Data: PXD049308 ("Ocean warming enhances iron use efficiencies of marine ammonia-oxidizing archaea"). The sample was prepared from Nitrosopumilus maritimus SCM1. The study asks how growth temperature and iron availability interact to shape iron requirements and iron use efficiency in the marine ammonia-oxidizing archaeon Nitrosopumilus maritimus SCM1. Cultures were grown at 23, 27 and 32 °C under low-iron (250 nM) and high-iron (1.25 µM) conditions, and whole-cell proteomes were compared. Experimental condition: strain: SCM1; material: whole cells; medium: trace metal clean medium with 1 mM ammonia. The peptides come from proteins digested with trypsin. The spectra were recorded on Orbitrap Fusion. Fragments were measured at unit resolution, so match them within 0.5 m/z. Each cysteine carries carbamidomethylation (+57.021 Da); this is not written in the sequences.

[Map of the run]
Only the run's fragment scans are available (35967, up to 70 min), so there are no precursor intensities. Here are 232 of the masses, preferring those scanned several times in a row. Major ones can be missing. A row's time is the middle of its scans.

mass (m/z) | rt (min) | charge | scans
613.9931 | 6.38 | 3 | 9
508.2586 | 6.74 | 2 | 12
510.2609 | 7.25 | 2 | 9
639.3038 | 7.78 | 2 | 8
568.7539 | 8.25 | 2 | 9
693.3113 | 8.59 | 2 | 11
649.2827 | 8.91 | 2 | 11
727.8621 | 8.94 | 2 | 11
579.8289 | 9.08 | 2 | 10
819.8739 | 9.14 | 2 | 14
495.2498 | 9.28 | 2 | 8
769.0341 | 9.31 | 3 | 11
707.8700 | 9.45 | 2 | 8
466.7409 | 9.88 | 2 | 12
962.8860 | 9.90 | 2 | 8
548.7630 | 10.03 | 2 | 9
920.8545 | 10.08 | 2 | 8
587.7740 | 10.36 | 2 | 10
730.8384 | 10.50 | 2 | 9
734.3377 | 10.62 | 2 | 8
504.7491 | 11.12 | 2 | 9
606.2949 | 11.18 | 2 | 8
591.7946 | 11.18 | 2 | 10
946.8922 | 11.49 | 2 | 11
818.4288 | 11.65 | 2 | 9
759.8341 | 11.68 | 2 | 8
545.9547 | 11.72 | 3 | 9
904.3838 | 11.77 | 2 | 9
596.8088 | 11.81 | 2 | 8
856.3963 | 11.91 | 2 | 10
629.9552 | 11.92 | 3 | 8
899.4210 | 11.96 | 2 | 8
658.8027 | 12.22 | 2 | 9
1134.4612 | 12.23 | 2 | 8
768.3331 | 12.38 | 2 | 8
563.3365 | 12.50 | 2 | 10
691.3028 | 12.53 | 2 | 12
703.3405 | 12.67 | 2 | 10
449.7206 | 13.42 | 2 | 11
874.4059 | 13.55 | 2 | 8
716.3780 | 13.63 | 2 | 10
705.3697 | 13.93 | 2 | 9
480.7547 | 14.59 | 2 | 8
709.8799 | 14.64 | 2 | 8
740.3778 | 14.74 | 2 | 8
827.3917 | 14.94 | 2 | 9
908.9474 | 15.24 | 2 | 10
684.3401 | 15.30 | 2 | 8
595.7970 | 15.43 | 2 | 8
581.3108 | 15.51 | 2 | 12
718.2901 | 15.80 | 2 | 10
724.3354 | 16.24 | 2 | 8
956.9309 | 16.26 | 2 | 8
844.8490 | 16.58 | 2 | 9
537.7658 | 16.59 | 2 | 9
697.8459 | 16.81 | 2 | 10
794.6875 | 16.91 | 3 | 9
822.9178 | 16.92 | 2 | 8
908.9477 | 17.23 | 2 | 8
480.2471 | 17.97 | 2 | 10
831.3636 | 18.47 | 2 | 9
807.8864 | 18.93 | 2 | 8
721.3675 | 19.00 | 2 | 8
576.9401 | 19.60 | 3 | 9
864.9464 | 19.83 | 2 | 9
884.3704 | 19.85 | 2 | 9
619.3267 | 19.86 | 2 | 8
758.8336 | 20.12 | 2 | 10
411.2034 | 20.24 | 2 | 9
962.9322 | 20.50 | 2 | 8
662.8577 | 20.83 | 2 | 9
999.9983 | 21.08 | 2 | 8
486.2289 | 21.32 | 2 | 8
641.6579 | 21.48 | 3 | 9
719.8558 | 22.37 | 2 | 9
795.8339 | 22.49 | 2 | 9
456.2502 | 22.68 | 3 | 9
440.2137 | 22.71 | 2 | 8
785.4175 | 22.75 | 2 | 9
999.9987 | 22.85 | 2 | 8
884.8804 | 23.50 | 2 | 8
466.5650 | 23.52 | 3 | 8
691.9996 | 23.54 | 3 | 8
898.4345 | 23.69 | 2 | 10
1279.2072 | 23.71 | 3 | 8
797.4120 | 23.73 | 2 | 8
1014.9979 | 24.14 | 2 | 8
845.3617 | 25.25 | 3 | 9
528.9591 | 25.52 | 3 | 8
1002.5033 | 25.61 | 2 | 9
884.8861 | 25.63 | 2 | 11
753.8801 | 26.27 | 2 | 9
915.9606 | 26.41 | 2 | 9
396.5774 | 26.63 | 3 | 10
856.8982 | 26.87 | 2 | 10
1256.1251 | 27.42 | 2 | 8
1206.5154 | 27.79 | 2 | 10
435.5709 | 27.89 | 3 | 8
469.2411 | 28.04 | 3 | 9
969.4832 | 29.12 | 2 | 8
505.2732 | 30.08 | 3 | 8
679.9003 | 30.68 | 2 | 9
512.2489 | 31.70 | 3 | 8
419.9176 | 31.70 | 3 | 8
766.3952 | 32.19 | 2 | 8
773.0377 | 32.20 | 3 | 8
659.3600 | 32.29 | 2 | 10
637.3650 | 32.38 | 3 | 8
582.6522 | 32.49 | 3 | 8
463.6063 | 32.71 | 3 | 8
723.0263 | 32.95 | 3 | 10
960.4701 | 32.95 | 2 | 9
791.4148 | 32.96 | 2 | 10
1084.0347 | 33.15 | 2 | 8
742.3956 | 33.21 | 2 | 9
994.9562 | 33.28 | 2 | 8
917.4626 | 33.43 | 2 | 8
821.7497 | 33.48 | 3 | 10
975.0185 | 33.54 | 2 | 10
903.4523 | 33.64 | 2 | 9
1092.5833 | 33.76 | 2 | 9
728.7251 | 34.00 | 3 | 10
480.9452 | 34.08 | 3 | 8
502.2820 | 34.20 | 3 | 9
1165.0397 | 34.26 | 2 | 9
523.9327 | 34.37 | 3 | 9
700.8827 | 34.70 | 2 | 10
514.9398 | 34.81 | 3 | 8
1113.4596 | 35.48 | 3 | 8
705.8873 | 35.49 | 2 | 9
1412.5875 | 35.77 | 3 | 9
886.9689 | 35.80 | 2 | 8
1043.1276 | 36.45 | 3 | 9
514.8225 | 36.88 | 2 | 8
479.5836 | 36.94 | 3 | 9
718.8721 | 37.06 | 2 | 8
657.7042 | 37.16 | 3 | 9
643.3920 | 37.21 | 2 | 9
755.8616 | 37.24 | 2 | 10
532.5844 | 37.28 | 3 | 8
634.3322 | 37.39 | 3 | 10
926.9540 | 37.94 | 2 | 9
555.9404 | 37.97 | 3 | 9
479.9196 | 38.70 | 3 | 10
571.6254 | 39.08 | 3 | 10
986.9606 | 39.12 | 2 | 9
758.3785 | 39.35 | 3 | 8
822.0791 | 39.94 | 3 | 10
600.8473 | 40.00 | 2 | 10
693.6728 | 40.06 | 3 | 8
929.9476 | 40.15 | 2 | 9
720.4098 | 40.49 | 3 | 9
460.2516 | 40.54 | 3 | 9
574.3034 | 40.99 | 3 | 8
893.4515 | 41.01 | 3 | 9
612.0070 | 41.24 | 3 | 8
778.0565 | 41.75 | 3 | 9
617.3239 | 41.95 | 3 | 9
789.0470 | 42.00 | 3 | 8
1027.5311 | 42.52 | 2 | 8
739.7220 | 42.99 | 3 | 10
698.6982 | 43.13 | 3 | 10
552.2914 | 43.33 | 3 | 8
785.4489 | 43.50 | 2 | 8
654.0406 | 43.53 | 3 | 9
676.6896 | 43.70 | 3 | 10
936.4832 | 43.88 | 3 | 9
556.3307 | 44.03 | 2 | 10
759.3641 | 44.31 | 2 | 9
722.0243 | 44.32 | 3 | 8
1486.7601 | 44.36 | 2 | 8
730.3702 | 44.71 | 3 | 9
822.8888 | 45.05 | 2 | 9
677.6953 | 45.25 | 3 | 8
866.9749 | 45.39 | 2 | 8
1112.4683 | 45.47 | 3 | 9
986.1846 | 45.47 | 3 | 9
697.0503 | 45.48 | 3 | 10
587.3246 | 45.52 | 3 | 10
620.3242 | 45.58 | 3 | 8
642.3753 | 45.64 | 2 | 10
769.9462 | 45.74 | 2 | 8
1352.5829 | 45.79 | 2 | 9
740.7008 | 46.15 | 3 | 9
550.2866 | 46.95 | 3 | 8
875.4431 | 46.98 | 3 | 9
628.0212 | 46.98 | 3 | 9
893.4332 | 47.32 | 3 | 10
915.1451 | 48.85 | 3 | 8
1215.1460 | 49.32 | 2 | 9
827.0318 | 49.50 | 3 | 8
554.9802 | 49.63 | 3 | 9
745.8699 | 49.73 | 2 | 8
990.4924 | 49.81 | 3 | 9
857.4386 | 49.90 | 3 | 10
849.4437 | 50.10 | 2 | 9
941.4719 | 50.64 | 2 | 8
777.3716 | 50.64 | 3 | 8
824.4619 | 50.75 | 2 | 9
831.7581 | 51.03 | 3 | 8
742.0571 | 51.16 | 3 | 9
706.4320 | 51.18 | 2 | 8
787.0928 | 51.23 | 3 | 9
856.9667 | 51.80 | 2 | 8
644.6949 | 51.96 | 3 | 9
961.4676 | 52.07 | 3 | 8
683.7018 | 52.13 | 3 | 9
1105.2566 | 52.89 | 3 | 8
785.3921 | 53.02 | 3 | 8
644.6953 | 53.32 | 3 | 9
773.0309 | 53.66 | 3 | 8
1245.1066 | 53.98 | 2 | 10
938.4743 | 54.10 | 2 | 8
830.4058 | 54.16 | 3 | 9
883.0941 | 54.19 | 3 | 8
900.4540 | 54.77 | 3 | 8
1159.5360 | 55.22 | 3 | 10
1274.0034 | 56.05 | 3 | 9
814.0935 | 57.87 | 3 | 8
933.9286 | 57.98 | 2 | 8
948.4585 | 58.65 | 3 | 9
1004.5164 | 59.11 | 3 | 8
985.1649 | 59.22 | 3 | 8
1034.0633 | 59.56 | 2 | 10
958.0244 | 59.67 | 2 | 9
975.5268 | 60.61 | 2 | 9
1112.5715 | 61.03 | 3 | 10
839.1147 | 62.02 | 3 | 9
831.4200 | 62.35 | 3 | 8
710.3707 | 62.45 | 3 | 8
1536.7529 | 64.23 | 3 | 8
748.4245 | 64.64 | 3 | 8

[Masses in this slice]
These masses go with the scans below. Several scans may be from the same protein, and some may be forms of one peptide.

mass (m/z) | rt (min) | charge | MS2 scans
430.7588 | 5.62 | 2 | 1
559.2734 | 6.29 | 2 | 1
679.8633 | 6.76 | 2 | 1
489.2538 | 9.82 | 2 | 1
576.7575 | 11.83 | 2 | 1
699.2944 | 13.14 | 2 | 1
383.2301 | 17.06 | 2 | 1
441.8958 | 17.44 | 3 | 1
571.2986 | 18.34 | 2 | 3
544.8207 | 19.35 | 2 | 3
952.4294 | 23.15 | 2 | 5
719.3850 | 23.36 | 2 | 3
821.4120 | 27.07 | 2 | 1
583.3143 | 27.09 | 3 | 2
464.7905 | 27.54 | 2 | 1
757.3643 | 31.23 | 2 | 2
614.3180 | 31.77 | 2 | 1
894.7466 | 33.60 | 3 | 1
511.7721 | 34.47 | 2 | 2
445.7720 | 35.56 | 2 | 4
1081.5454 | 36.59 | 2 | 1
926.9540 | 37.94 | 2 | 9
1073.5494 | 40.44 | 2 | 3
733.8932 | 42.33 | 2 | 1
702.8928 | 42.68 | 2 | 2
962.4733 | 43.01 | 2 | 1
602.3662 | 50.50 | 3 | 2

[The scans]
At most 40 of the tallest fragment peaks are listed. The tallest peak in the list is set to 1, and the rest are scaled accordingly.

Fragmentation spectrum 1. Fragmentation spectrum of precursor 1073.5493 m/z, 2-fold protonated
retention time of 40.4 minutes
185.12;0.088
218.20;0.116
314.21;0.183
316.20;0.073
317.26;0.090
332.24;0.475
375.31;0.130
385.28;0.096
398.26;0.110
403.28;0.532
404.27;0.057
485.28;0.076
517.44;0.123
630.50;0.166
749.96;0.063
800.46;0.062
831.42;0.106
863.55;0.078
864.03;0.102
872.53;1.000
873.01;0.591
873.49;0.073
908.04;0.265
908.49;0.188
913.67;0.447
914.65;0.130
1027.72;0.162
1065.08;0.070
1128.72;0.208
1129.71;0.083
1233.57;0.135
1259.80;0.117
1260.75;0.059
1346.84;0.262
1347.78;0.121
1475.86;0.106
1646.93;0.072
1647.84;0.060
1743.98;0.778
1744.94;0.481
Top candidate: SPFAPGNESMTNPSVLSLVAK
Probability correct: 0.99
Other candidates: n/a
Source protein: Galactose-1-phosphate uridylyltransferase (Nmar_0538, A9A221)
Peak identities:
b2+ 185.12
y2+ 218.20
b3-H2O+ 314.21
y3+ 317.26
b3+ 332.24
a4+ 375.31
b4-H2O+ 385.28
b4+ 403.28
b4+ isotope 404.27
y5+ 517.44
y6+ 630.50
b8+ 800.46
y17-H2O++ 863.55
y17++ 872.53
y18++ 908.04
y9+ 913.67
y9+ isotope 914.65
y10+ 1027.72
y11+ 1128.72
y11+ isotope 1129.71
b12+ 1233.57
y12+ 1259.80
y12+ isotope 1260.75
y13+ 1346.84
y13+ isotope 1347.78
y14+ 1475.86
y16+ 1646.93
y16+ isotope 1647.84
y17+ 1743.98
y17+ isotope 1744.94

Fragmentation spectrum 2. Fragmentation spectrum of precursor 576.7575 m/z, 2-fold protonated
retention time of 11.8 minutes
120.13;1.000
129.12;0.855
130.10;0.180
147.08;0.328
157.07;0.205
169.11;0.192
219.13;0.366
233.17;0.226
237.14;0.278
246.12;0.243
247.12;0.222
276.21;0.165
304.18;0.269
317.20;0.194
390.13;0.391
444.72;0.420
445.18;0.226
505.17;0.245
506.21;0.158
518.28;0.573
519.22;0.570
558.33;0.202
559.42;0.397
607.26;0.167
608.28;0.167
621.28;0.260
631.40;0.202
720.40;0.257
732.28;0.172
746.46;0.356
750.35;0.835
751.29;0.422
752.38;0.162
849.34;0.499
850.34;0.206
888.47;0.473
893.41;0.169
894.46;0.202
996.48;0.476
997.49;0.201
Top candidate: GVFVEDDDEK
Probability correct: 0.99
Other candidates: n/a
Source protein: Pyridoxamine 5'-phosphate oxidase-related FMN-binding (Nmar_1106, A9A4M4)
Peak identities:
immonium F 120.13
a2+ 129.12
y1+ 147.08
b2+ 157.07
y2+ or a3+ 276.21
b3+ 304.18
y4+ 506.21
y5+ 621.28
y6-H2O+ 732.28
y6+ 750.35
y6+ isotope 751.29
y7+ 849.34
y7+ isotope 850.34
y8+ 996.48
y8+ isotope 997.49

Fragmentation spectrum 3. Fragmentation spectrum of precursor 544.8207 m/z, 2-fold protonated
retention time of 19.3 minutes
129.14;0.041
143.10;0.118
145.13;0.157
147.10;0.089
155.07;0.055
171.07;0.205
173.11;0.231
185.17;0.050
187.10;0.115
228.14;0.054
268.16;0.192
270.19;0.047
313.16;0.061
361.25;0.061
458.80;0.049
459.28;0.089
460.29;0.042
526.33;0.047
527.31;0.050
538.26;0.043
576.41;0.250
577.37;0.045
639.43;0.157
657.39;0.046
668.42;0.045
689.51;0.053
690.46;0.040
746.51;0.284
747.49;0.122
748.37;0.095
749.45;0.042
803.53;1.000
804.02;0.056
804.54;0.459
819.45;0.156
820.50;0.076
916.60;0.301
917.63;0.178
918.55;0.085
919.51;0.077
Top candidate: ATLGGLSQTIK
Probability correct: 0.99
Other candidates: n/a
Source protein: Galactose-1-phosphate uridylyltransferase (Nmar_0538, A9A221)
Peak identities:
y1-H2O+ 129.14
a2+ 145.13
y1+ 147.10
b2-H2O+ 155.07
b2+ 173.11
b3-H2O+ 268.16
y3+ 361.25
y9++ 458.80
y5+ 576.41
y5+ isotope 577.37
y6+ 689.51
y7+ 746.51
y7+ isotope 747.49
y8+ 803.53
y9+ 916.60
y9+ isotope 917.63

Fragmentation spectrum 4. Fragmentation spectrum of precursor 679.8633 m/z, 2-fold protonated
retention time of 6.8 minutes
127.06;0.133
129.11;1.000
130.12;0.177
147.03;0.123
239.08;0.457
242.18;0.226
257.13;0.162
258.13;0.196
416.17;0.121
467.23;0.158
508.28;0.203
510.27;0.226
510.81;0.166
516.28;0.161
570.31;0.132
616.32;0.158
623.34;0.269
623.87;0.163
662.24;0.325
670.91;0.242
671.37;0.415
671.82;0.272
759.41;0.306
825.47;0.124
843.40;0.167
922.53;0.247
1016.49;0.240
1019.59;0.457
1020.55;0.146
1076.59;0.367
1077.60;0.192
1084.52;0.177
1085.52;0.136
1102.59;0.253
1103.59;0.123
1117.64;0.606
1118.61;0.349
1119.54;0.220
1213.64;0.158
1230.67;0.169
Top candidate: IKTEQPELSGEK
Probability correct: 0.99
Other candidates: n/a
Source protein: Metallophosphoesterase (Nmar_1212, A9A5V3)
Peak identities:
y1-H2O+ 129.11
y1+ 147.03
b2+ 242.18
y2-H2O+ 258.13
y5-NH3+ 516.28
y11++ 623.34
y6+ 662.24
p-H2O++ 670.91
p-NH3++ 671.82
y7+ 759.41
b8-NH3+ 922.53
y9+ 1016.49
y10+ 1117.64
y10+ isotope 1118.61

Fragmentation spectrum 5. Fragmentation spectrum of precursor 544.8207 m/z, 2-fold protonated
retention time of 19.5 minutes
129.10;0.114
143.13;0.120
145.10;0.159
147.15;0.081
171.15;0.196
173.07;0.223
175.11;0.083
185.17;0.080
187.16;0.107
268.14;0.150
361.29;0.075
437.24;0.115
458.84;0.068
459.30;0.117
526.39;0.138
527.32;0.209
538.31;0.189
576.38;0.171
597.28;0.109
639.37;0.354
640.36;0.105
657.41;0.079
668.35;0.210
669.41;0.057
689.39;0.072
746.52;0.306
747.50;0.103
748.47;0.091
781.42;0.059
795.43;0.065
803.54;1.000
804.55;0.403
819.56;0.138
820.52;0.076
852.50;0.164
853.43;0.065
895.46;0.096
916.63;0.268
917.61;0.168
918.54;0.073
The same precursor as scan 3 and at about the same time. Shared peaks include scan 3's y1+, y3+, y5+, y6+, y7+, y8+, y9+ and y9++.
Top candidate: ATLGGLSQTIK
Probability correct: 0.99
Other candidates: n/a
Source protein: Galactose-1-phosphate uridylyltransferase (Nmar_0538, A9A221)
Peak identities:
y1-H2O+ 129.10
a2+ 145.10
y1+ 147.15
b2+ 173.07
b3-H2O+ 268.14
y3+ 361.29
y9++ 458.84
y5+ 576.38
y6+ 689.39
y7+ 746.52
y7+ isotope 747.50
y8+ 803.54
y8+ isotope 804.55
y9+ 916.63
y9+ isotope 917.61

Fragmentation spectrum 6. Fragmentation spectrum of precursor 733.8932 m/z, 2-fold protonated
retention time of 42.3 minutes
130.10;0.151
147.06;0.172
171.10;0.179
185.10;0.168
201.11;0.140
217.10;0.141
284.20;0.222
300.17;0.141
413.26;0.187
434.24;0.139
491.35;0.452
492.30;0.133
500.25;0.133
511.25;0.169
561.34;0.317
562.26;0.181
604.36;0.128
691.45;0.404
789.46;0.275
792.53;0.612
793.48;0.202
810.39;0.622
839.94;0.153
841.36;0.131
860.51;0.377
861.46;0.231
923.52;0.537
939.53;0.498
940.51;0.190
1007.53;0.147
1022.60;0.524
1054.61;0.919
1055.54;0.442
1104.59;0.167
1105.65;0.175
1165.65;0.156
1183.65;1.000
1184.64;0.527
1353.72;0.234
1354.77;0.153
Top candidate: LGIEDFTSIGSSLK
Probability correct: 0.99
Other candidates: n/a
Source protein: Inositol monophosphatase (Nmar_0024, A9A515)
Peak identities:
y1-NH3+ 130.10
y1+ 147.06
b2+ 171.10
b3+ 284.20
b4+ 413.26
y4+ 434.24
y5+ 491.35
y5+ isotope 492.30
a5+ 500.25
b5-NH3+ 511.25
y6+ 604.36
y7+ 691.45
y8+ 792.53
y8+ isotope 793.48
y9+ 939.53
y9+ isotope 940.51
y10+ 1054.61
y10+ isotope 1055.54
y11-H2O+ 1165.65
y11+ 1183.65
y11+ isotope 1184.64
y13+ 1353.72
y13+ isotope 1354.77

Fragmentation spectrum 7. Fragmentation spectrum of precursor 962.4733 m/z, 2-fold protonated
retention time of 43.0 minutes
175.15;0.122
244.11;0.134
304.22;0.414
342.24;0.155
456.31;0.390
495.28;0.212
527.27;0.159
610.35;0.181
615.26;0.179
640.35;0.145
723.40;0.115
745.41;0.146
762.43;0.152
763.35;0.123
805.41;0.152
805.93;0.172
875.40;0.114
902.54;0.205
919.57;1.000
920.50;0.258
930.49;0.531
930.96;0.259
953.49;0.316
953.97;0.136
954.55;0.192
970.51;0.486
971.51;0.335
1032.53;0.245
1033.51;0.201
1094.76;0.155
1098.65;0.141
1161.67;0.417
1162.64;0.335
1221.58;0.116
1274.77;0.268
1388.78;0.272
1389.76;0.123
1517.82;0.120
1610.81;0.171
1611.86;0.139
Top candidate: ENYENLELPVLDNSFK
Probability correct: 0.99
Other candidates: n/a
Source protein: Metallophosphoesterase (Nmar_1212, A9A5V3)
Peak identities:
b2+ 244.11
y4+ 495.28
y5+ 610.35
y6+ 723.40
b6-H2O+ 745.41
b6+ 763.35
y7-NH3+ 805.41
b7-NH3+ 875.40
y8-NH3+ 902.54
y8+ 919.57
y8+ isotope 920.50
p-H2O++ 953.49
y9+ 1032.53
y9+ isotope 1033.51
y10+ 1161.67
y10+ isotope 1162.64
y11+ 1274.77
y12+ 1388.78
y12+ isotope 1389.76
y13+ 1517.82

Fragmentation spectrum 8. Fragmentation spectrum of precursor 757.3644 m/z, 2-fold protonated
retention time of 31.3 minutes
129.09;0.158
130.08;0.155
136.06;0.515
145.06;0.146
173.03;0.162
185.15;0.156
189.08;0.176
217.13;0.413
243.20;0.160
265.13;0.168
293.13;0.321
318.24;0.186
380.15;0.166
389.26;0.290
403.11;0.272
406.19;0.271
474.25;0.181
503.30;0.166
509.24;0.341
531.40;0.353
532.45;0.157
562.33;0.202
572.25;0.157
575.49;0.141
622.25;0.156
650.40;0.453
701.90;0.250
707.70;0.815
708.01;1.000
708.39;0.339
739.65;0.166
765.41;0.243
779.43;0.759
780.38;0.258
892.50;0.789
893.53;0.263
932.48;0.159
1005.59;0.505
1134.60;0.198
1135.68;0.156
Top candidate: TDYELLEFNANGK
Probability correct: 0.99
Other candidates: n/a
Source protein: Metallophosphoesterase (Nmar_1212, A9A5V3)
Peak identities:
y1-H2O+ 129.09
immonium Y 136.06
a2+ 189.08
b2+ 217.13
y3+ 318.24
b3+ 380.15
y4+ 389.26
y5+ 503.30
b4+ 509.24
b5+ 622.25
y6+ 650.40
y7+ 779.43
y7+ isotope 780.38
y8+ 892.50
y8+ isotope 893.53
y9+ 1005.59
y10+ 1134.60
y10+ isotope 1135.68

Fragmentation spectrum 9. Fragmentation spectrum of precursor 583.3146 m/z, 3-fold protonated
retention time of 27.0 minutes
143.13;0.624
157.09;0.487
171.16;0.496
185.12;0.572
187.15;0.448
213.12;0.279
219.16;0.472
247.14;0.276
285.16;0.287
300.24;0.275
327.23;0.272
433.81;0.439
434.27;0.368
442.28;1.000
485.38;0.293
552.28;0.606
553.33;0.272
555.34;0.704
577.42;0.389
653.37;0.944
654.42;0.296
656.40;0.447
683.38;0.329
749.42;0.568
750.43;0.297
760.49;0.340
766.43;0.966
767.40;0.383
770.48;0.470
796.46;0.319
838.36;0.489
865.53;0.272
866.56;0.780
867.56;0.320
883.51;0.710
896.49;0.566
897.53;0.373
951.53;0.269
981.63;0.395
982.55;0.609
Top candidate: SKPDNIDLVLTGNYAK
Probability correct: 0.90
Other candidates: n/a
Source protein: Cob(I)alamin adenosyltransferase (Nmar_0078, A9A117)
Peak identities:
b3++ 157.09
a3+ 285.16
y6++ 327.23
b8++ 442.28
y5+ 552.28
y5+ isotope 553.33
p-H2O+++ 577.42
y6+ 653.37
y6+ isotope 654.42
y7+ 766.43
y7+ isotope 767.40
b7+ 770.48
y8+ 865.53
b8+ 883.51
b9+ 982.55

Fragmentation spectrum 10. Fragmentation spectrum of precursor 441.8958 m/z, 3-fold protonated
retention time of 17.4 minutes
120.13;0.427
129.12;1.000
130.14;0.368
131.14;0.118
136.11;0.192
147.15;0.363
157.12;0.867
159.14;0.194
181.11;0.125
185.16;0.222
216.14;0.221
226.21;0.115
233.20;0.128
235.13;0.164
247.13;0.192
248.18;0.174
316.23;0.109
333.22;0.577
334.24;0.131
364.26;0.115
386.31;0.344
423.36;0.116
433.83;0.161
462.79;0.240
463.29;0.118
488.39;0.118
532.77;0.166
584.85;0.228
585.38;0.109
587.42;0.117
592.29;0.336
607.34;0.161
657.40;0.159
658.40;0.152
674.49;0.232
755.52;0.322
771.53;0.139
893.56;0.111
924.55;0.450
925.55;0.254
Top candidate: AISQPHELDWK
Probability correct: 0.90
Other candidates: n/a
Source protein: tRNA (guanine(10)-N(2))-dimethyltransferase (Nmar_1775, A9A3X1)
Peak identities:
y1-H2O+ 129.12
y1+ 147.15
a2+ 157.12
immonium W 159.14
b2+ 185.16
y2-NH3+ 316.23
y2+ 333.22
y7++ 462.79
y7+ 924.55
y7+ isotope 925.55

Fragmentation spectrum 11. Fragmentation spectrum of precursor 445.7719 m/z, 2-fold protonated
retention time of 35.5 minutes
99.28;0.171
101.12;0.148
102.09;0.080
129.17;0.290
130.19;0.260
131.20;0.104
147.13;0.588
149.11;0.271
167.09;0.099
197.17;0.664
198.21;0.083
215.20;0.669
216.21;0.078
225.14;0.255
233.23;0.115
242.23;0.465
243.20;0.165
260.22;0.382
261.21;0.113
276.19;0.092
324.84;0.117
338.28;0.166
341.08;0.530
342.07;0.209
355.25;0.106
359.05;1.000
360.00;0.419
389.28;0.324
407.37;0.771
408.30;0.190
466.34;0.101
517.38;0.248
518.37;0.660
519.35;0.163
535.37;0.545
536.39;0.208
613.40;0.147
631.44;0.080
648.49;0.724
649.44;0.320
Top candidate: ELLQFLK
Probability correct: 0.99
Other candidates: n/a
Source protein: Metallophosphoesterase (Nmar_1212, A9A5V3)
Peak identities:
y1-H2O+ 129.17
y1+ 147.13
a2+ 215.20
b2-H2O+ 225.14
y2-H2O+ 242.23
y2+ 260.22
y5++ 324.84
b3-H2O+ 338.28
y3-H2O+ 389.28
y3+ 407.37
y3+ isotope 408.30
b4-H2O+ 466.34
y4-H2O+ 517.38
y4+ 535.37
y4+ isotope 536.39
b5-H2O+ 613.40
y5+ 648.49
y5+ isotope 649.44

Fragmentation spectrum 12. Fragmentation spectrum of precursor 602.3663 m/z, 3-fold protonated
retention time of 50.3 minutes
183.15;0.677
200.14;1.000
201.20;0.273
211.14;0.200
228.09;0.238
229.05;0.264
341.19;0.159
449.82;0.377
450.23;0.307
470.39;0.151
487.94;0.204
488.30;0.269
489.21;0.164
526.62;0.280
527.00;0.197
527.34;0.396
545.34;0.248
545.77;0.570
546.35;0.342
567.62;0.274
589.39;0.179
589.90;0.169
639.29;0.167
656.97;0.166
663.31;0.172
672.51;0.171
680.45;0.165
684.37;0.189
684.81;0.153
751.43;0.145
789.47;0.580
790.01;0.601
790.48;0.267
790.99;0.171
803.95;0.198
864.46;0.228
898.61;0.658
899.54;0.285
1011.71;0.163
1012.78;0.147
Top candidate: NLPILDKIPELDIAIK
Probability correct: 0.90
Other candidates: n/a
Source protein: Inositol monophosphatase (Nmar_0024, A9A515)
Peak identities:
a2+ 200.14
b2-NH3+ 211.14
b2+ 228.09
y8++ 449.82
y14+++ 527.00
b10++ 567.62
y6+ 672.51
y12++ 684.37
y14++ 789.47
y8+ 898.61
y8+ isotope 899.54
y9+ 1011.71

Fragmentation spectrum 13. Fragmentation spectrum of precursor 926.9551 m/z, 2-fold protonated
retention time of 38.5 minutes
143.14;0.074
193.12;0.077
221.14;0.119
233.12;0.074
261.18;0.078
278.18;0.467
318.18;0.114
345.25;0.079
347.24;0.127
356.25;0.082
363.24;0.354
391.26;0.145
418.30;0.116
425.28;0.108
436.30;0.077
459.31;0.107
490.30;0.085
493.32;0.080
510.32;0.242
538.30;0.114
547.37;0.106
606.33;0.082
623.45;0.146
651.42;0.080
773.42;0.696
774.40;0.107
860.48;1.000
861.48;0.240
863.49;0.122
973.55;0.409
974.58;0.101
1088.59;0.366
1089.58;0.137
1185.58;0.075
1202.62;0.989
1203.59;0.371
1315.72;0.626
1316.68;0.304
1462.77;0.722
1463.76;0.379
Top candidate: GYGIFLNDISPEEAAEK
Probability correct: 0.99
Other candidates: n/a
Source protein: Galactose-1-phosphate uridylyltransferase (Nmar_0538, A9A221)
Peak identities:
a2+ 193.12
b2+ 221.14
b3-NH3+ 261.18
b3+ 278.18
y3+ 347.24
a4+ 363.24
b4+ 391.26
y4+ 418.30
a5+ 510.32
b5+ 538.30
y5+ 547.37
a6+ 623.45
b6+ 651.42
y7+ 773.42
y7+ isotope 774.40
y8+ 860.48
y8+ isotope 861.48
b8-NH3+ 863.49
y9+ 973.55
y9+ isotope 974.58
y10+ 1088.59
y10+ isotope 1089.58
y11-NH3+ 1185.58
y11+ 1202.62
y11+ isotope 1203.59
y12+ 1315.72
y12+ isotope 1316.68
y13+ 1462.77
y13+ isotope 1463.76

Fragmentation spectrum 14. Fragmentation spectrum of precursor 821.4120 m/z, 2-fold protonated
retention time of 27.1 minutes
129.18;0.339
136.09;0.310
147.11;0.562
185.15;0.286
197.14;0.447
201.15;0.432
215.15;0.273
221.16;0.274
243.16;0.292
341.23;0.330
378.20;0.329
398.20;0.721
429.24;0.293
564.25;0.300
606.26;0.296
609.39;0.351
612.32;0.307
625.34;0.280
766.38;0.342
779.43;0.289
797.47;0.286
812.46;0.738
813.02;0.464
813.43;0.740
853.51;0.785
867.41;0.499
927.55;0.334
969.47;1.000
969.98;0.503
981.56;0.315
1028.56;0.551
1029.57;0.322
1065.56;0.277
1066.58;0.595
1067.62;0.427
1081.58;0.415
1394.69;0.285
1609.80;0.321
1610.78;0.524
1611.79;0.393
Top candidate: KTDYELLEFNANGK
Probability correct: 0.60
Other candidates: n/a
Source protein: Metallophosphoesterase (Nmar_1212, A9A5V3), if the peptide is right
Peak identities:
y1-H2O+ 129.18
immonium Y 136.09
y1+ 147.11
y7+ 779.43
p-H2O++ 812.46
y12-H2O+ 1394.69

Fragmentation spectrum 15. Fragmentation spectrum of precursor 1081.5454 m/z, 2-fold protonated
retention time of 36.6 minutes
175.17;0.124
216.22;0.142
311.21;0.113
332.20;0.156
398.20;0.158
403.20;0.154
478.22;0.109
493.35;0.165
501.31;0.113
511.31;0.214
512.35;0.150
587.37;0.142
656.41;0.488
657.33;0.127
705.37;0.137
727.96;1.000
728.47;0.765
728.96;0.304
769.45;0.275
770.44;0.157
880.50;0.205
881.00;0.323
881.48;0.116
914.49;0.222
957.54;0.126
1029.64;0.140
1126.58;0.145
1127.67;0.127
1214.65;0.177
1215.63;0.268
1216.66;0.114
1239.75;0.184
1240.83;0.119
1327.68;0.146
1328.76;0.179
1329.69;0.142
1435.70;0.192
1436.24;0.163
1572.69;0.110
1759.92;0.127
Compared with scan 1, the neutral mass is about 15.99 Da heavier. Recurring here: that scan's b3+ and b4+. Shifted by that mass, divided by the ion's charge: scan 1's y17+ to 1759.92, y17++ to 880.50.
Top candidate: SPFAPGNESM[+15.9949]TNPSVLSLVAK
Probability correct: 0.60
Other candidates: n/a
Source protein: Galactose-1-phosphate uridylyltransferase (Nmar_0538, A9A221), if the peptide is right
Peak identities:
b3+ 332.20
b4+ 403.20
y17++ 880.50
y17+ 1759.92

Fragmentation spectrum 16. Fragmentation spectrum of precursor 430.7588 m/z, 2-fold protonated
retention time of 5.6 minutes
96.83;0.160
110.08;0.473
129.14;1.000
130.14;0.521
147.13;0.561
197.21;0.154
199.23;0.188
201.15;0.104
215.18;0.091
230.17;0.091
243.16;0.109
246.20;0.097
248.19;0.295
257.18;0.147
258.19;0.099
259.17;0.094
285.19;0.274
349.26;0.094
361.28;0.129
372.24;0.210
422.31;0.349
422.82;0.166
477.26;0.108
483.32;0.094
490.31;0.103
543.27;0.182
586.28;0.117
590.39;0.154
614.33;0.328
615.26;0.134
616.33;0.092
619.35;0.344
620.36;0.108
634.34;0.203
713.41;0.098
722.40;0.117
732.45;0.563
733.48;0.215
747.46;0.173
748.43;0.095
Top candidate: KLEEITK
Probability correct: 0.99
Other candidates: n/a
Source protein: Geranylgeranylglyceryl phosphate synthase (Nmar_1795, A9A3Z1)
Peak identities:
y1-H2O+ 129.14
y1+ 147.13
y2-H2O+ 230.17
y2+ 248.19
y3+ 361.28
b4-NH3+ 483.32
y4+ 490.31
y5+ 619.35
y5+ isotope 620.36
y6+ 732.45
y6+ isotope 733.48

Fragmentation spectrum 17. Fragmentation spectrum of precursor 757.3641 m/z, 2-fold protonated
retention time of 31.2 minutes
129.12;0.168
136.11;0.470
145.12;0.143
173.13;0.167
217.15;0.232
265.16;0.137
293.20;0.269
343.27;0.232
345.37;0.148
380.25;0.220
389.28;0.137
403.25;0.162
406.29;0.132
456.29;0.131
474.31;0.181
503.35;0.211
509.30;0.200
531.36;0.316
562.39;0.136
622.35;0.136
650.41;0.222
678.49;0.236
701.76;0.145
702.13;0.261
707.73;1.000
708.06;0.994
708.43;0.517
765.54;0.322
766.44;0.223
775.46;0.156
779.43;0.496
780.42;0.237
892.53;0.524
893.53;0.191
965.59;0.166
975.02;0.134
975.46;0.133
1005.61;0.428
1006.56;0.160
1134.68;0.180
Same precursor as scan 8 and at about the same time. Recurring here: that scan's b5+, y4+, y5+, y6+, y7+, y8+, y9+ and y10+.
Top candidate: TDYELLEFNANGK
Probability correct: 0.99
Other candidates: n/a
Source protein: Metallophosphoesterase (Nmar_1212, A9A5V3)
Peak identities:
y1-H2O+ 129.12
immonium Y 136.11
b2+ 217.15
b3+ 380.25
y4+ 389.28
y5+ 503.35
b4+ 509.30
b5+ 622.35
y6+ 650.41
y7+ 779.43
y7+ isotope 780.42
y8+ 892.53
y8+ isotope 893.53
y9+ 1005.61
y9+ isotope 1006.56
y10+ 1134.68

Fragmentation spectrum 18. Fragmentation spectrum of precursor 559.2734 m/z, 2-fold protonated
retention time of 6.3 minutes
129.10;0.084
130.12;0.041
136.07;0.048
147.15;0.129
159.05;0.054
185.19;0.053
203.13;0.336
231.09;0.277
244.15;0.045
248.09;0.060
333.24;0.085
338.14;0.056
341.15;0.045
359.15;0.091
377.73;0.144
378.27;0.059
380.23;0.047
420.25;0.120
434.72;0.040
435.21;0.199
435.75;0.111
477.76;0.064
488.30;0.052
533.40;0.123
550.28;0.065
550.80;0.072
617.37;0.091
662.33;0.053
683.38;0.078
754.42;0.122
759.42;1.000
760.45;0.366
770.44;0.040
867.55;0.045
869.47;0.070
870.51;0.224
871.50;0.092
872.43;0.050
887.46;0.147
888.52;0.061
Against scan 4, this peptide measures about 241.18 Da lighter. The peaks in common include that scan's y1+, y6+ and y7+.
Top candidate: TEQPELSGEK
Probability correct: 0.99
Other candidates: n/a
Source protein: Metallophosphoesterase (Nmar_1212, A9A5V3)
Peak identities:
y1-H2O+ 129.10
y1+ 147.15
a2+ 203.13
b2+ 231.09
y3+ 333.24
b3-H2O+ 341.15
b3+ 359.15
y7++ 380.23
y4+ 420.25
y8-H2O++ 435.21
y5+ 533.40
p-H2O++ 550.28
y6+ 662.33
y7+ 759.42
y7+ isotope 760.45
y8-H2O+ 869.47
y8-NH3+ 870.51
y8-NH3+ isotope 871.50
y8+ 887.46
y8+ isotope 888.52

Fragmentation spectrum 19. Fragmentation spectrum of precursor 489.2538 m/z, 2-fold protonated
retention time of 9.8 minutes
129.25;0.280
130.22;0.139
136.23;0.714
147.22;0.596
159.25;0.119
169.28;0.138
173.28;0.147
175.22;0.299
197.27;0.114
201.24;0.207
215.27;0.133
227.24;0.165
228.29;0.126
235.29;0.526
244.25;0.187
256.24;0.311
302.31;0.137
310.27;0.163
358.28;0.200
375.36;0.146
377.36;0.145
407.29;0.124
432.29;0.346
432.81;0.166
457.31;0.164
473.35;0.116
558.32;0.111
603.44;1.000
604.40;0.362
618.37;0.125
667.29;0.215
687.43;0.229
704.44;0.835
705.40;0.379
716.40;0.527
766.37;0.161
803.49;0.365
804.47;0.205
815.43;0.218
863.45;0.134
Top candidate: SSVTPEMVK
Probability correct: 0.99
Other candidates: n/a
Source protein: Geranylgeranylglyceryl phosphate synthase (Nmar_1795, A9A3Z1)
Peak identities:
y1-H2O+ 129.25
y1+ 147.22
b2+ 175.22
b3-H2O+ 256.24
y5++ 302.31
b4+ 375.36
y3+ 377.36
y5+ 603.44
y5+ isotope 604.40
y6-NH3+ 687.43
y6+ 704.44
y6+ isotope 705.40
y7+ 803.49
y7+ isotope 804.47

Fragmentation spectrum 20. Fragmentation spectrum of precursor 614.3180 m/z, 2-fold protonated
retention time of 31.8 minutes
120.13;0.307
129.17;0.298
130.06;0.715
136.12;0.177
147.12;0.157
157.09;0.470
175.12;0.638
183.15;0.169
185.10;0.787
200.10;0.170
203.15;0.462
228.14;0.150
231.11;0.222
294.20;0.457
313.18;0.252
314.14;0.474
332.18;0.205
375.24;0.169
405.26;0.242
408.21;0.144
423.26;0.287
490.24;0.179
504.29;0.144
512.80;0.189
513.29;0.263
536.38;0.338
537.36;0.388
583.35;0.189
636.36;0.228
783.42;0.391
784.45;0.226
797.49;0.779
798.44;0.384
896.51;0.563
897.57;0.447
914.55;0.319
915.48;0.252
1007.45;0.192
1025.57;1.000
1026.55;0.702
Top candidate: TTEVNFIEFK
Probability correct: 0.99
Other candidates: n/a
Source protein: Metallophosphoesterase (Nmar_1212, A9A5V3)
Peak identities:
immonium F 120.13
y1-H2O+ 129.17
y1+ 147.12
a2+ 175.12
b2-H2O+ 185.10
b2+ 203.15
y2+ 294.20
b3-H2O+ 314.14
b3+ 332.18
y3-H2O+ 405.26
y3+ 423.26
y8-H2O++ 504.29
y8++ 513.29
y4+ 536.38
y6+ 797.49
y6+ isotope 798.44
y7+ 896.51
y8+ 1025.57
y8+ isotope 1026.55

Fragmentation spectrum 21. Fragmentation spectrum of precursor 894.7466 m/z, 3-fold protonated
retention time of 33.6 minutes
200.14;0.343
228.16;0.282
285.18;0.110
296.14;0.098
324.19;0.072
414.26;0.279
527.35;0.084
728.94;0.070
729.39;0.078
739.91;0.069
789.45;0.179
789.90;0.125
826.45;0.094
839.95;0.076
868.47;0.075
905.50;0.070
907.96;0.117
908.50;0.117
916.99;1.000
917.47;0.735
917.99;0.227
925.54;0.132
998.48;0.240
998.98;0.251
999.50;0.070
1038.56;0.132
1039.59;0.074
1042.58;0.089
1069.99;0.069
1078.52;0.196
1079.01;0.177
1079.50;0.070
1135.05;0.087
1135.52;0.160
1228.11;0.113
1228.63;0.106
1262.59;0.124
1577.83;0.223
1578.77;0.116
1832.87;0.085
Top candidate: NLGEICYPGTPFAGYHSDLEENAK
Probability correct: 0.99
Other candidates: n/a
Source protein: Metallophosphoesterase (Nmar_1212, A9A5V3)
Peak identities:
a2+ or y2-H2O+ 200.14
b2+ 228.16
b3+ 285.18
y5++ 296.14
b4+ 414.26
b5+ 527.35
y14++ 789.45
y15++ 839.95
y16++ 868.47
y8+ 905.50
y17-H2O++ 907.96
y17++ 916.99
y18++ 998.48
y9+ 1042.58
y19++ 1078.52
y20++ 1135.05
y22++ 1228.11
y11+ 1262.59
y14+ 1577.83
y14+ isotope 1578.77
y17+ 1832.87

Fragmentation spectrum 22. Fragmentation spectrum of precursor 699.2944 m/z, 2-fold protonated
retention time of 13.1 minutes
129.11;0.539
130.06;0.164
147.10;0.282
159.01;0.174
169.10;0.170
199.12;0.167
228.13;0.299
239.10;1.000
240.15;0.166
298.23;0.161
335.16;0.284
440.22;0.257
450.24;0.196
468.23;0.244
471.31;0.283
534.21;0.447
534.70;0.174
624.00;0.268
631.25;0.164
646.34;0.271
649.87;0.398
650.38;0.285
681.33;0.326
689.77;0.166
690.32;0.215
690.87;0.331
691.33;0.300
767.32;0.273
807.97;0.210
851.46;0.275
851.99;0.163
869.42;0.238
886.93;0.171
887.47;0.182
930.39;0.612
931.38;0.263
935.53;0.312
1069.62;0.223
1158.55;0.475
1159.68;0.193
Top candidate: GSWHYGEMDSTK
Probability correct: 0.99
Other candidates: n/a
Source protein: Cob(I)alamin adenosyltransferase (Nmar_0078, A9A117)
Peak identities:
y1-H2O+ 129.11
y1+ 147.10
immonium W 159.01
y3+ 335.16
a4+ 440.22
y4+ 450.24
b4+ 468.23
y9++ 534.21
b5+ 631.25
p-H2O++ 690.32
y7+ 767.32
y8+ 930.39
y8+ isotope 931.38

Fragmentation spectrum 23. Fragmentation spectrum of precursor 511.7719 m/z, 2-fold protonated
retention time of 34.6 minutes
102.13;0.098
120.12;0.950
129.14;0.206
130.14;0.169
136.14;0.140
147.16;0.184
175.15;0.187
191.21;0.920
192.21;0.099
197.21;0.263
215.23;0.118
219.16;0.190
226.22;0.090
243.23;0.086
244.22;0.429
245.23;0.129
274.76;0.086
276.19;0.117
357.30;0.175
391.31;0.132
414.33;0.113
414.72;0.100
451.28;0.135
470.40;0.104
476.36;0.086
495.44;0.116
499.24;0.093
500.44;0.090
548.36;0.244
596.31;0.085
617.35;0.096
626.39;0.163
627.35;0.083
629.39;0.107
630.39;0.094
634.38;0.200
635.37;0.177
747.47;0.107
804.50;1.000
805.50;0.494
Top candidate: AFGLNELMK
Probability correct: 0.99
Other candidates: n/a
Source protein: Pyridoxamine 5'-phosphate oxidase-related FMN-binding (Nmar_1106, A9A4M4)
Peak identities:
immonium F 120.12
y1-H2O+ 129.14
y1+ 147.16
a2+ 191.21
b2+ 219.16
b3+ 276.19
y3+ 391.31
y8++ 476.36
y5-NH3+ 617.35
y5+ 634.38
y6+ 747.47
y7+ 804.50
y7+ isotope 805.50

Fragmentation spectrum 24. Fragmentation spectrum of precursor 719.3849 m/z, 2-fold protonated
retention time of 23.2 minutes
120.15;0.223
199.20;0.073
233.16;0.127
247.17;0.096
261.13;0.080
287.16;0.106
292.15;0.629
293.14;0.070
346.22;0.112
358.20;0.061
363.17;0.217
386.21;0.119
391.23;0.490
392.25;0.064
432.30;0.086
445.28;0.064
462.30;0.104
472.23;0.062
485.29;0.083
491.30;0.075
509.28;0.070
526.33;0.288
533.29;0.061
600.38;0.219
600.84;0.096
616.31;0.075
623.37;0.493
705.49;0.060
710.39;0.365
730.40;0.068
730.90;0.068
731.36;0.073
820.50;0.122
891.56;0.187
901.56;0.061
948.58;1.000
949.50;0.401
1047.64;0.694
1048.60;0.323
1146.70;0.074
Top candidate: SGFVVGADTATTAIK
Probability correct: 0.99
Other candidates: n/a
Source protein: Methyltransferase type 11 (Nmar_1722, A9A2U1)
Peak identities:
immonium F 120.15
b3+ 292.15
a4+ 363.17
b4+ 391.23
b4+ isotope 392.25
y4+ 432.30
a5+ 462.30
b5-H2O+ 472.23
y5+ 533.29
b7-H2O+ 600.38
y7+ 705.49
p-H2O++ 710.39
y8+ 820.50
y9+ 891.56
y10+ 948.58
y10+ isotope 949.50
y11+ 1047.64
y11+ isotope 1048.60
y12+ 1146.70

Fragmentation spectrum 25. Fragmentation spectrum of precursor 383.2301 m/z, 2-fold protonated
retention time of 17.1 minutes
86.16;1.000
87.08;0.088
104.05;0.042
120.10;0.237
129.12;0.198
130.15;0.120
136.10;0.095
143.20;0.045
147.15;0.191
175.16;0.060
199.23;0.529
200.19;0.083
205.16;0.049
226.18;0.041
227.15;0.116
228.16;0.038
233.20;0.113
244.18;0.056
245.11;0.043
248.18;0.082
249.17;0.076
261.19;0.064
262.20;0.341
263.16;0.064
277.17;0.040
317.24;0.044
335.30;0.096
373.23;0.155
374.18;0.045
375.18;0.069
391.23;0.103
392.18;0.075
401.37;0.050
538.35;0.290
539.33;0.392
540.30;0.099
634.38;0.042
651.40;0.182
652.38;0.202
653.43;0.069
Top candidate: IIGFSTK
Probability correct: 0.99
Other candidates: n/a
Source protein: Ribosomal RNA small subunit methyltransferase Nep1 (nep1, A9A643)
Peak identities:
immonium F 120.10
y1-H2O+ 129.12
y1+ 147.15
a2+ 199.23
b2+ 227.15
y2+ 248.18
y3-H2O+ 317.24
y3+ 335.30
y5+ 539.33
y5+ isotope 540.30
y6-H2O+ 634.38
y6+ 652.38
y6+ isotope 653.43

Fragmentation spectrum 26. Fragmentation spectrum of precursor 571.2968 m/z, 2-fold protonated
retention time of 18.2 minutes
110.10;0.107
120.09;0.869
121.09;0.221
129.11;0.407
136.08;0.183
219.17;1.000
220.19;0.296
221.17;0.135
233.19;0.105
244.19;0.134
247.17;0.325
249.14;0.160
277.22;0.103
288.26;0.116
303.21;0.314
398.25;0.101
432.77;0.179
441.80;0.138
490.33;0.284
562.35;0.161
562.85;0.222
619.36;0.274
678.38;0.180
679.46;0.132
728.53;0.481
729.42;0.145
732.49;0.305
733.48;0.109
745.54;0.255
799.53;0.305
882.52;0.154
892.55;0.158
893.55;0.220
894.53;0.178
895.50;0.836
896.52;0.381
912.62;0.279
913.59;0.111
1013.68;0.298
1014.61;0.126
Top candidate: FVYLEAGSGAK
Probability correct: 0.90
Other candidates: n/a
Source protein: Geranylgeranylglyceryl phosphate synthase (Nmar_1795, A9A3Z1)
Peak identities:
y1-H2O+ 129.11
immonium Y 136.08
a2+ 219.17
b2+ 247.17
y6+ 490.33
p-H2O++ 562.35
y7+ 619.36
y8+ 732.49
y8+ isotope 733.48
y9+ 895.50
y9+ isotope 896.52

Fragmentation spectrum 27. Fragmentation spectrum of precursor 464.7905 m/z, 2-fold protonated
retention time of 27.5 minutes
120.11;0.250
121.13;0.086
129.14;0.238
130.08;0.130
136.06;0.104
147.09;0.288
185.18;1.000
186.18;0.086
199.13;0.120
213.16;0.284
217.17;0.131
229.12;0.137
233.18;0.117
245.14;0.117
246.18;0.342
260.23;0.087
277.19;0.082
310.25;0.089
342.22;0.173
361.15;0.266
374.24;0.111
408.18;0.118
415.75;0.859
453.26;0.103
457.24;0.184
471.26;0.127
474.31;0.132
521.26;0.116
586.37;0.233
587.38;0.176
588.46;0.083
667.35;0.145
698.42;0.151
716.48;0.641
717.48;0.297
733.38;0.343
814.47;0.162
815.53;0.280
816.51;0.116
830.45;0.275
Top candidate: LVELIDVK
Probability correct: 0.99
Other candidates: n/a
Source protein: Methyltransferase type 11 (Nmar_1722, A9A2U1)
Peak identities:
y1-H2O+ 129.14
y1+ 147.09
a2+ 185.18
b2+ 213.16
y2-NH3+ 229.12
y2+ 246.18
b3+ 342.22
y3+ 361.15
y4-NH3+ 457.24
y4+ 474.31
y5+ 587.38
y5+ isotope 588.46
y6-H2O+ 698.42
y6+ 716.48
y6+ isotope 717.48
y7+ 815.53
y7+ isotope 816.51

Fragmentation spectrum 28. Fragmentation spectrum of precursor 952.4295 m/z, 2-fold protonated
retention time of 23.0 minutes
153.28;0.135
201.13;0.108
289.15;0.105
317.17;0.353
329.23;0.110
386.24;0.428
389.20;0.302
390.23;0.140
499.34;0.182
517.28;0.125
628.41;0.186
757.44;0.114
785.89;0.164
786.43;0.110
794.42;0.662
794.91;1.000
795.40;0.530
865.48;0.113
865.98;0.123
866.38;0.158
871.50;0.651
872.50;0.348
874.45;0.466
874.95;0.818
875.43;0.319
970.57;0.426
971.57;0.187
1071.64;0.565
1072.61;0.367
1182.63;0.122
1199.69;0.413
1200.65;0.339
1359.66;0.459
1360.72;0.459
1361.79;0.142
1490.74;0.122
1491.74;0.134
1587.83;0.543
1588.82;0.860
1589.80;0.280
Top candidate: GVCPMCQTVNEEIGGPR
Probability correct: 0.99
Other candidates: n/a
Source protein: Galactose-1-phosphate uridylyltransferase (Nmar_0538, A9A221)
Peak identities:
a3+ 289.15
b3+ 317.17
y3+ 329.23
y4+ 386.24
y5+ 499.34
a5+ 517.28
y6+ 628.41
y7+ 757.44
y14++ 794.42
y15-H2O++ 865.48
y8+ 871.50
y8+ isotope 872.50
y15++ 874.45
y9+ 970.57
y9+ isotope 971.57
y10+ 1071.64
y10+ isotope 1072.61
y11-NH3+ 1182.63
y11+ 1199.69
y11+ isotope 1200.65
y12+ 1359.66
y12+ isotope 1360.72
y13+ 1490.74
y13+ isotope 1491.74
y14+ 1587.83

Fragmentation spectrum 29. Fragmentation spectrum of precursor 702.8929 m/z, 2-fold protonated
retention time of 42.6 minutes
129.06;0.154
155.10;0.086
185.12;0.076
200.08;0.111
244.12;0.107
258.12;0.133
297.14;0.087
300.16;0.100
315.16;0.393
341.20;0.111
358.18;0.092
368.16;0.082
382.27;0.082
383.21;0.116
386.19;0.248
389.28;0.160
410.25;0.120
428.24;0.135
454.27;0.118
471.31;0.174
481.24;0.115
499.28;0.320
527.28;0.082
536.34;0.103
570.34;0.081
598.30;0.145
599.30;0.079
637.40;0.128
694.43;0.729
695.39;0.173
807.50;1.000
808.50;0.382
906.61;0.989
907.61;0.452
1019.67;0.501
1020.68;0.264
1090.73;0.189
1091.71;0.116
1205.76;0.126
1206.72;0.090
Top candidate: AGADALVIGTFLEK
Probability correct: 0.99
Other candidates: n/a
Source protein: Geranylgeranylglyceryl phosphate synthase (Nmar_1795, A9A3Z1)
Peak identities:
b2+ 129.06
b3+ 200.08
y2-H2O+ 258.12
b4-H2O+ 297.14
b4+ 315.16
a5+ 358.18
b5-H2O+ 368.16
b5+ 386.19
y3+ 389.28
y8++ 454.27
a6+ 471.31
b6-H2O+ 481.24
b6+ 499.28
y4+ 536.34
a7+ 570.34
b7+ 598.30
y5+ 637.40
y7+ 807.50
y7+ isotope 808.50
y8+ 906.61
y8+ isotope 907.61
y9+ 1019.67
y9+ isotope 1020.68
y10+ 1090.73
y10+ isotope 1091.71
y11+ 1205.76
y11+ isotope 1206.72

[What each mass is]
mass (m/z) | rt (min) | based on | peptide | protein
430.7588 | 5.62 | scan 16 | KLEEITK | Nmar_1795
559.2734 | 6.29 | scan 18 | TEQPELSGEK | Metallophosphoesterase (A9A5V3)
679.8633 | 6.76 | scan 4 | IKTEQPELSGEK | Metallophosphoesterase (A9A5V3)
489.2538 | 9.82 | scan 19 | SSVTPEMVK | Nmar_1795
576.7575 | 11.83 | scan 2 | GVFVEDDDEK | Pyridoxamine 5'-phosphate oxidase-related FMN-binding (A9A4M4)
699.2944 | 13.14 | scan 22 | GSWHYGEMDSTK | Cob(I)alamin adenosyltransferase (A9A117)
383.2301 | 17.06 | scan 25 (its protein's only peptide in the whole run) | IIGFSTK | nep1 (rests on one peptide)
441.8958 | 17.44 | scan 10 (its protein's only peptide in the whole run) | AISQPHELDWK | tRNA (guanine(10)-N(2))-dimethyltransferase (A9A3X1) (rests on one peptide)
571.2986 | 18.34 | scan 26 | FVYLEAGSGAK | Nmar_1795
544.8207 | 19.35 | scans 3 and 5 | ATLGGLSQTIK | Galactose-1-phosphate uridylyltransferase (A9A221)
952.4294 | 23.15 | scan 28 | GVCPMCQTVNEEIGGPR | Galactose-1-phosphate uridylyltransferase (A9A221)
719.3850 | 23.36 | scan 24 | SGFVVGADTATTAIK | Methyltransferase type 11 (A9A2U1)
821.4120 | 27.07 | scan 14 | KTDYELLEFNANGK (uncertain) | Metallophosphoesterase (A9A5V3), if the peptide is right
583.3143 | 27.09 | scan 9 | SKPDNIDLVLTGNYAK | Cob(I)alamin adenosyltransferase (A9A117)
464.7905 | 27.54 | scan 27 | LVELIDVK | Methyltransferase type 11 (A9A2U1)
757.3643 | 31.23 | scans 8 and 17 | TDYELLEFNANGK | Metallophosphoesterase (A9A5V3)
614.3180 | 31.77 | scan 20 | TTEVNFIEFK | Metallophosphoesterase (A9A5V3)
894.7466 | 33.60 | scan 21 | NLGEICYPGTPFAGYHSDLEENAK | Metallophosphoesterase (A9A5V3)
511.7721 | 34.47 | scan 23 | AFGLNELMK | Pyridoxamine 5'-phosphate oxidase-related FMN-binding (A9A4M4)
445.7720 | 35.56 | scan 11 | ELLQFLK | Metallophosphoesterase (A9A5V3)
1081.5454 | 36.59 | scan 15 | SPFAPGNESM[+15.9949]TNPSVLSLVAK (uncertain) | Galactose-1-phosphate uridylyltransferase (A9A221), if the peptide is right
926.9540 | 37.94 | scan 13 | GYGIFLNDISPEEAAEK | Galactose-1-phosphate uridylyltransferase (A9A221)
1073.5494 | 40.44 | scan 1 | SPFAPGNESMTNPSVLSLVAK | Galactose-1-phosphate uridylyltransferase (A9A221)
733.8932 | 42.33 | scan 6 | LGIEDFTSIGSSLK | Inositol monophosphatase (A9A515)
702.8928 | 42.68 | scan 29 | AGADALVIGTFLEK | Nmar_1795
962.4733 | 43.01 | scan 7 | ENYENLELPVLDNSFK | Metallophosphoesterase (A9A5V3)
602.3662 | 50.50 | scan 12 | NLPILDKIPELDIAIK | Inositol monophosphatase (A9A515)

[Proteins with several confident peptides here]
- Scans 1, 3, 5, 13 and 28: 4 peptides of Galactose-1-phosphate uridylyltransferase (Nmar_0538, A9A221). These scans cover residues 29-49, 191-207, 257-267 and 306-322 of its 338 residues. Scan 15 may belong here too.
- Scans 2 and 23: 2 peptides of Pyridoxamine 5'-phosphate oxidase-related FMN-binding (Nmar_1106, A9A4M4). These scans cover residues 113-131 of its 216 residues.
- Scans 4, 7, 8, 11, 17, 18, 20 and 21: 7 peptides of Metallophosphoesterase (Nmar_1212, A9A5V3). These scans cover residues 143-158, 207-230, 256-268, 304-313, 361-372 and 379-385 of its 415 residues. Scan 14 may belong here too.
- Scans 6 and 12: 2 peptides of Inositol monophosphatase (Nmar_0024, A9A515). These scans cover residues 3-18 and 180-193 of its 271 residues.
- Scans 9 and 22: 2 peptides of Cob(I)alamin adenosyltransferase (Nmar_0078, A9A117). These scans cover residues 42-53 and 129-144 of its 176 residues.
- Scans 16, 19, 26 and 29: 4 peptides of Geranylgeranylglyceryl phosphate synthase (Nmar_1795, A9A3Z1). These scans cover residues 172-191, 219-232 and 238-244 of its 250 residues.
- Scans 24 and 27: 2 peptides of Methyltransferase type 11 (Nmar_1722, A9A2U1). These scans cover residues 41-48 and 74-88 of its 280 residues.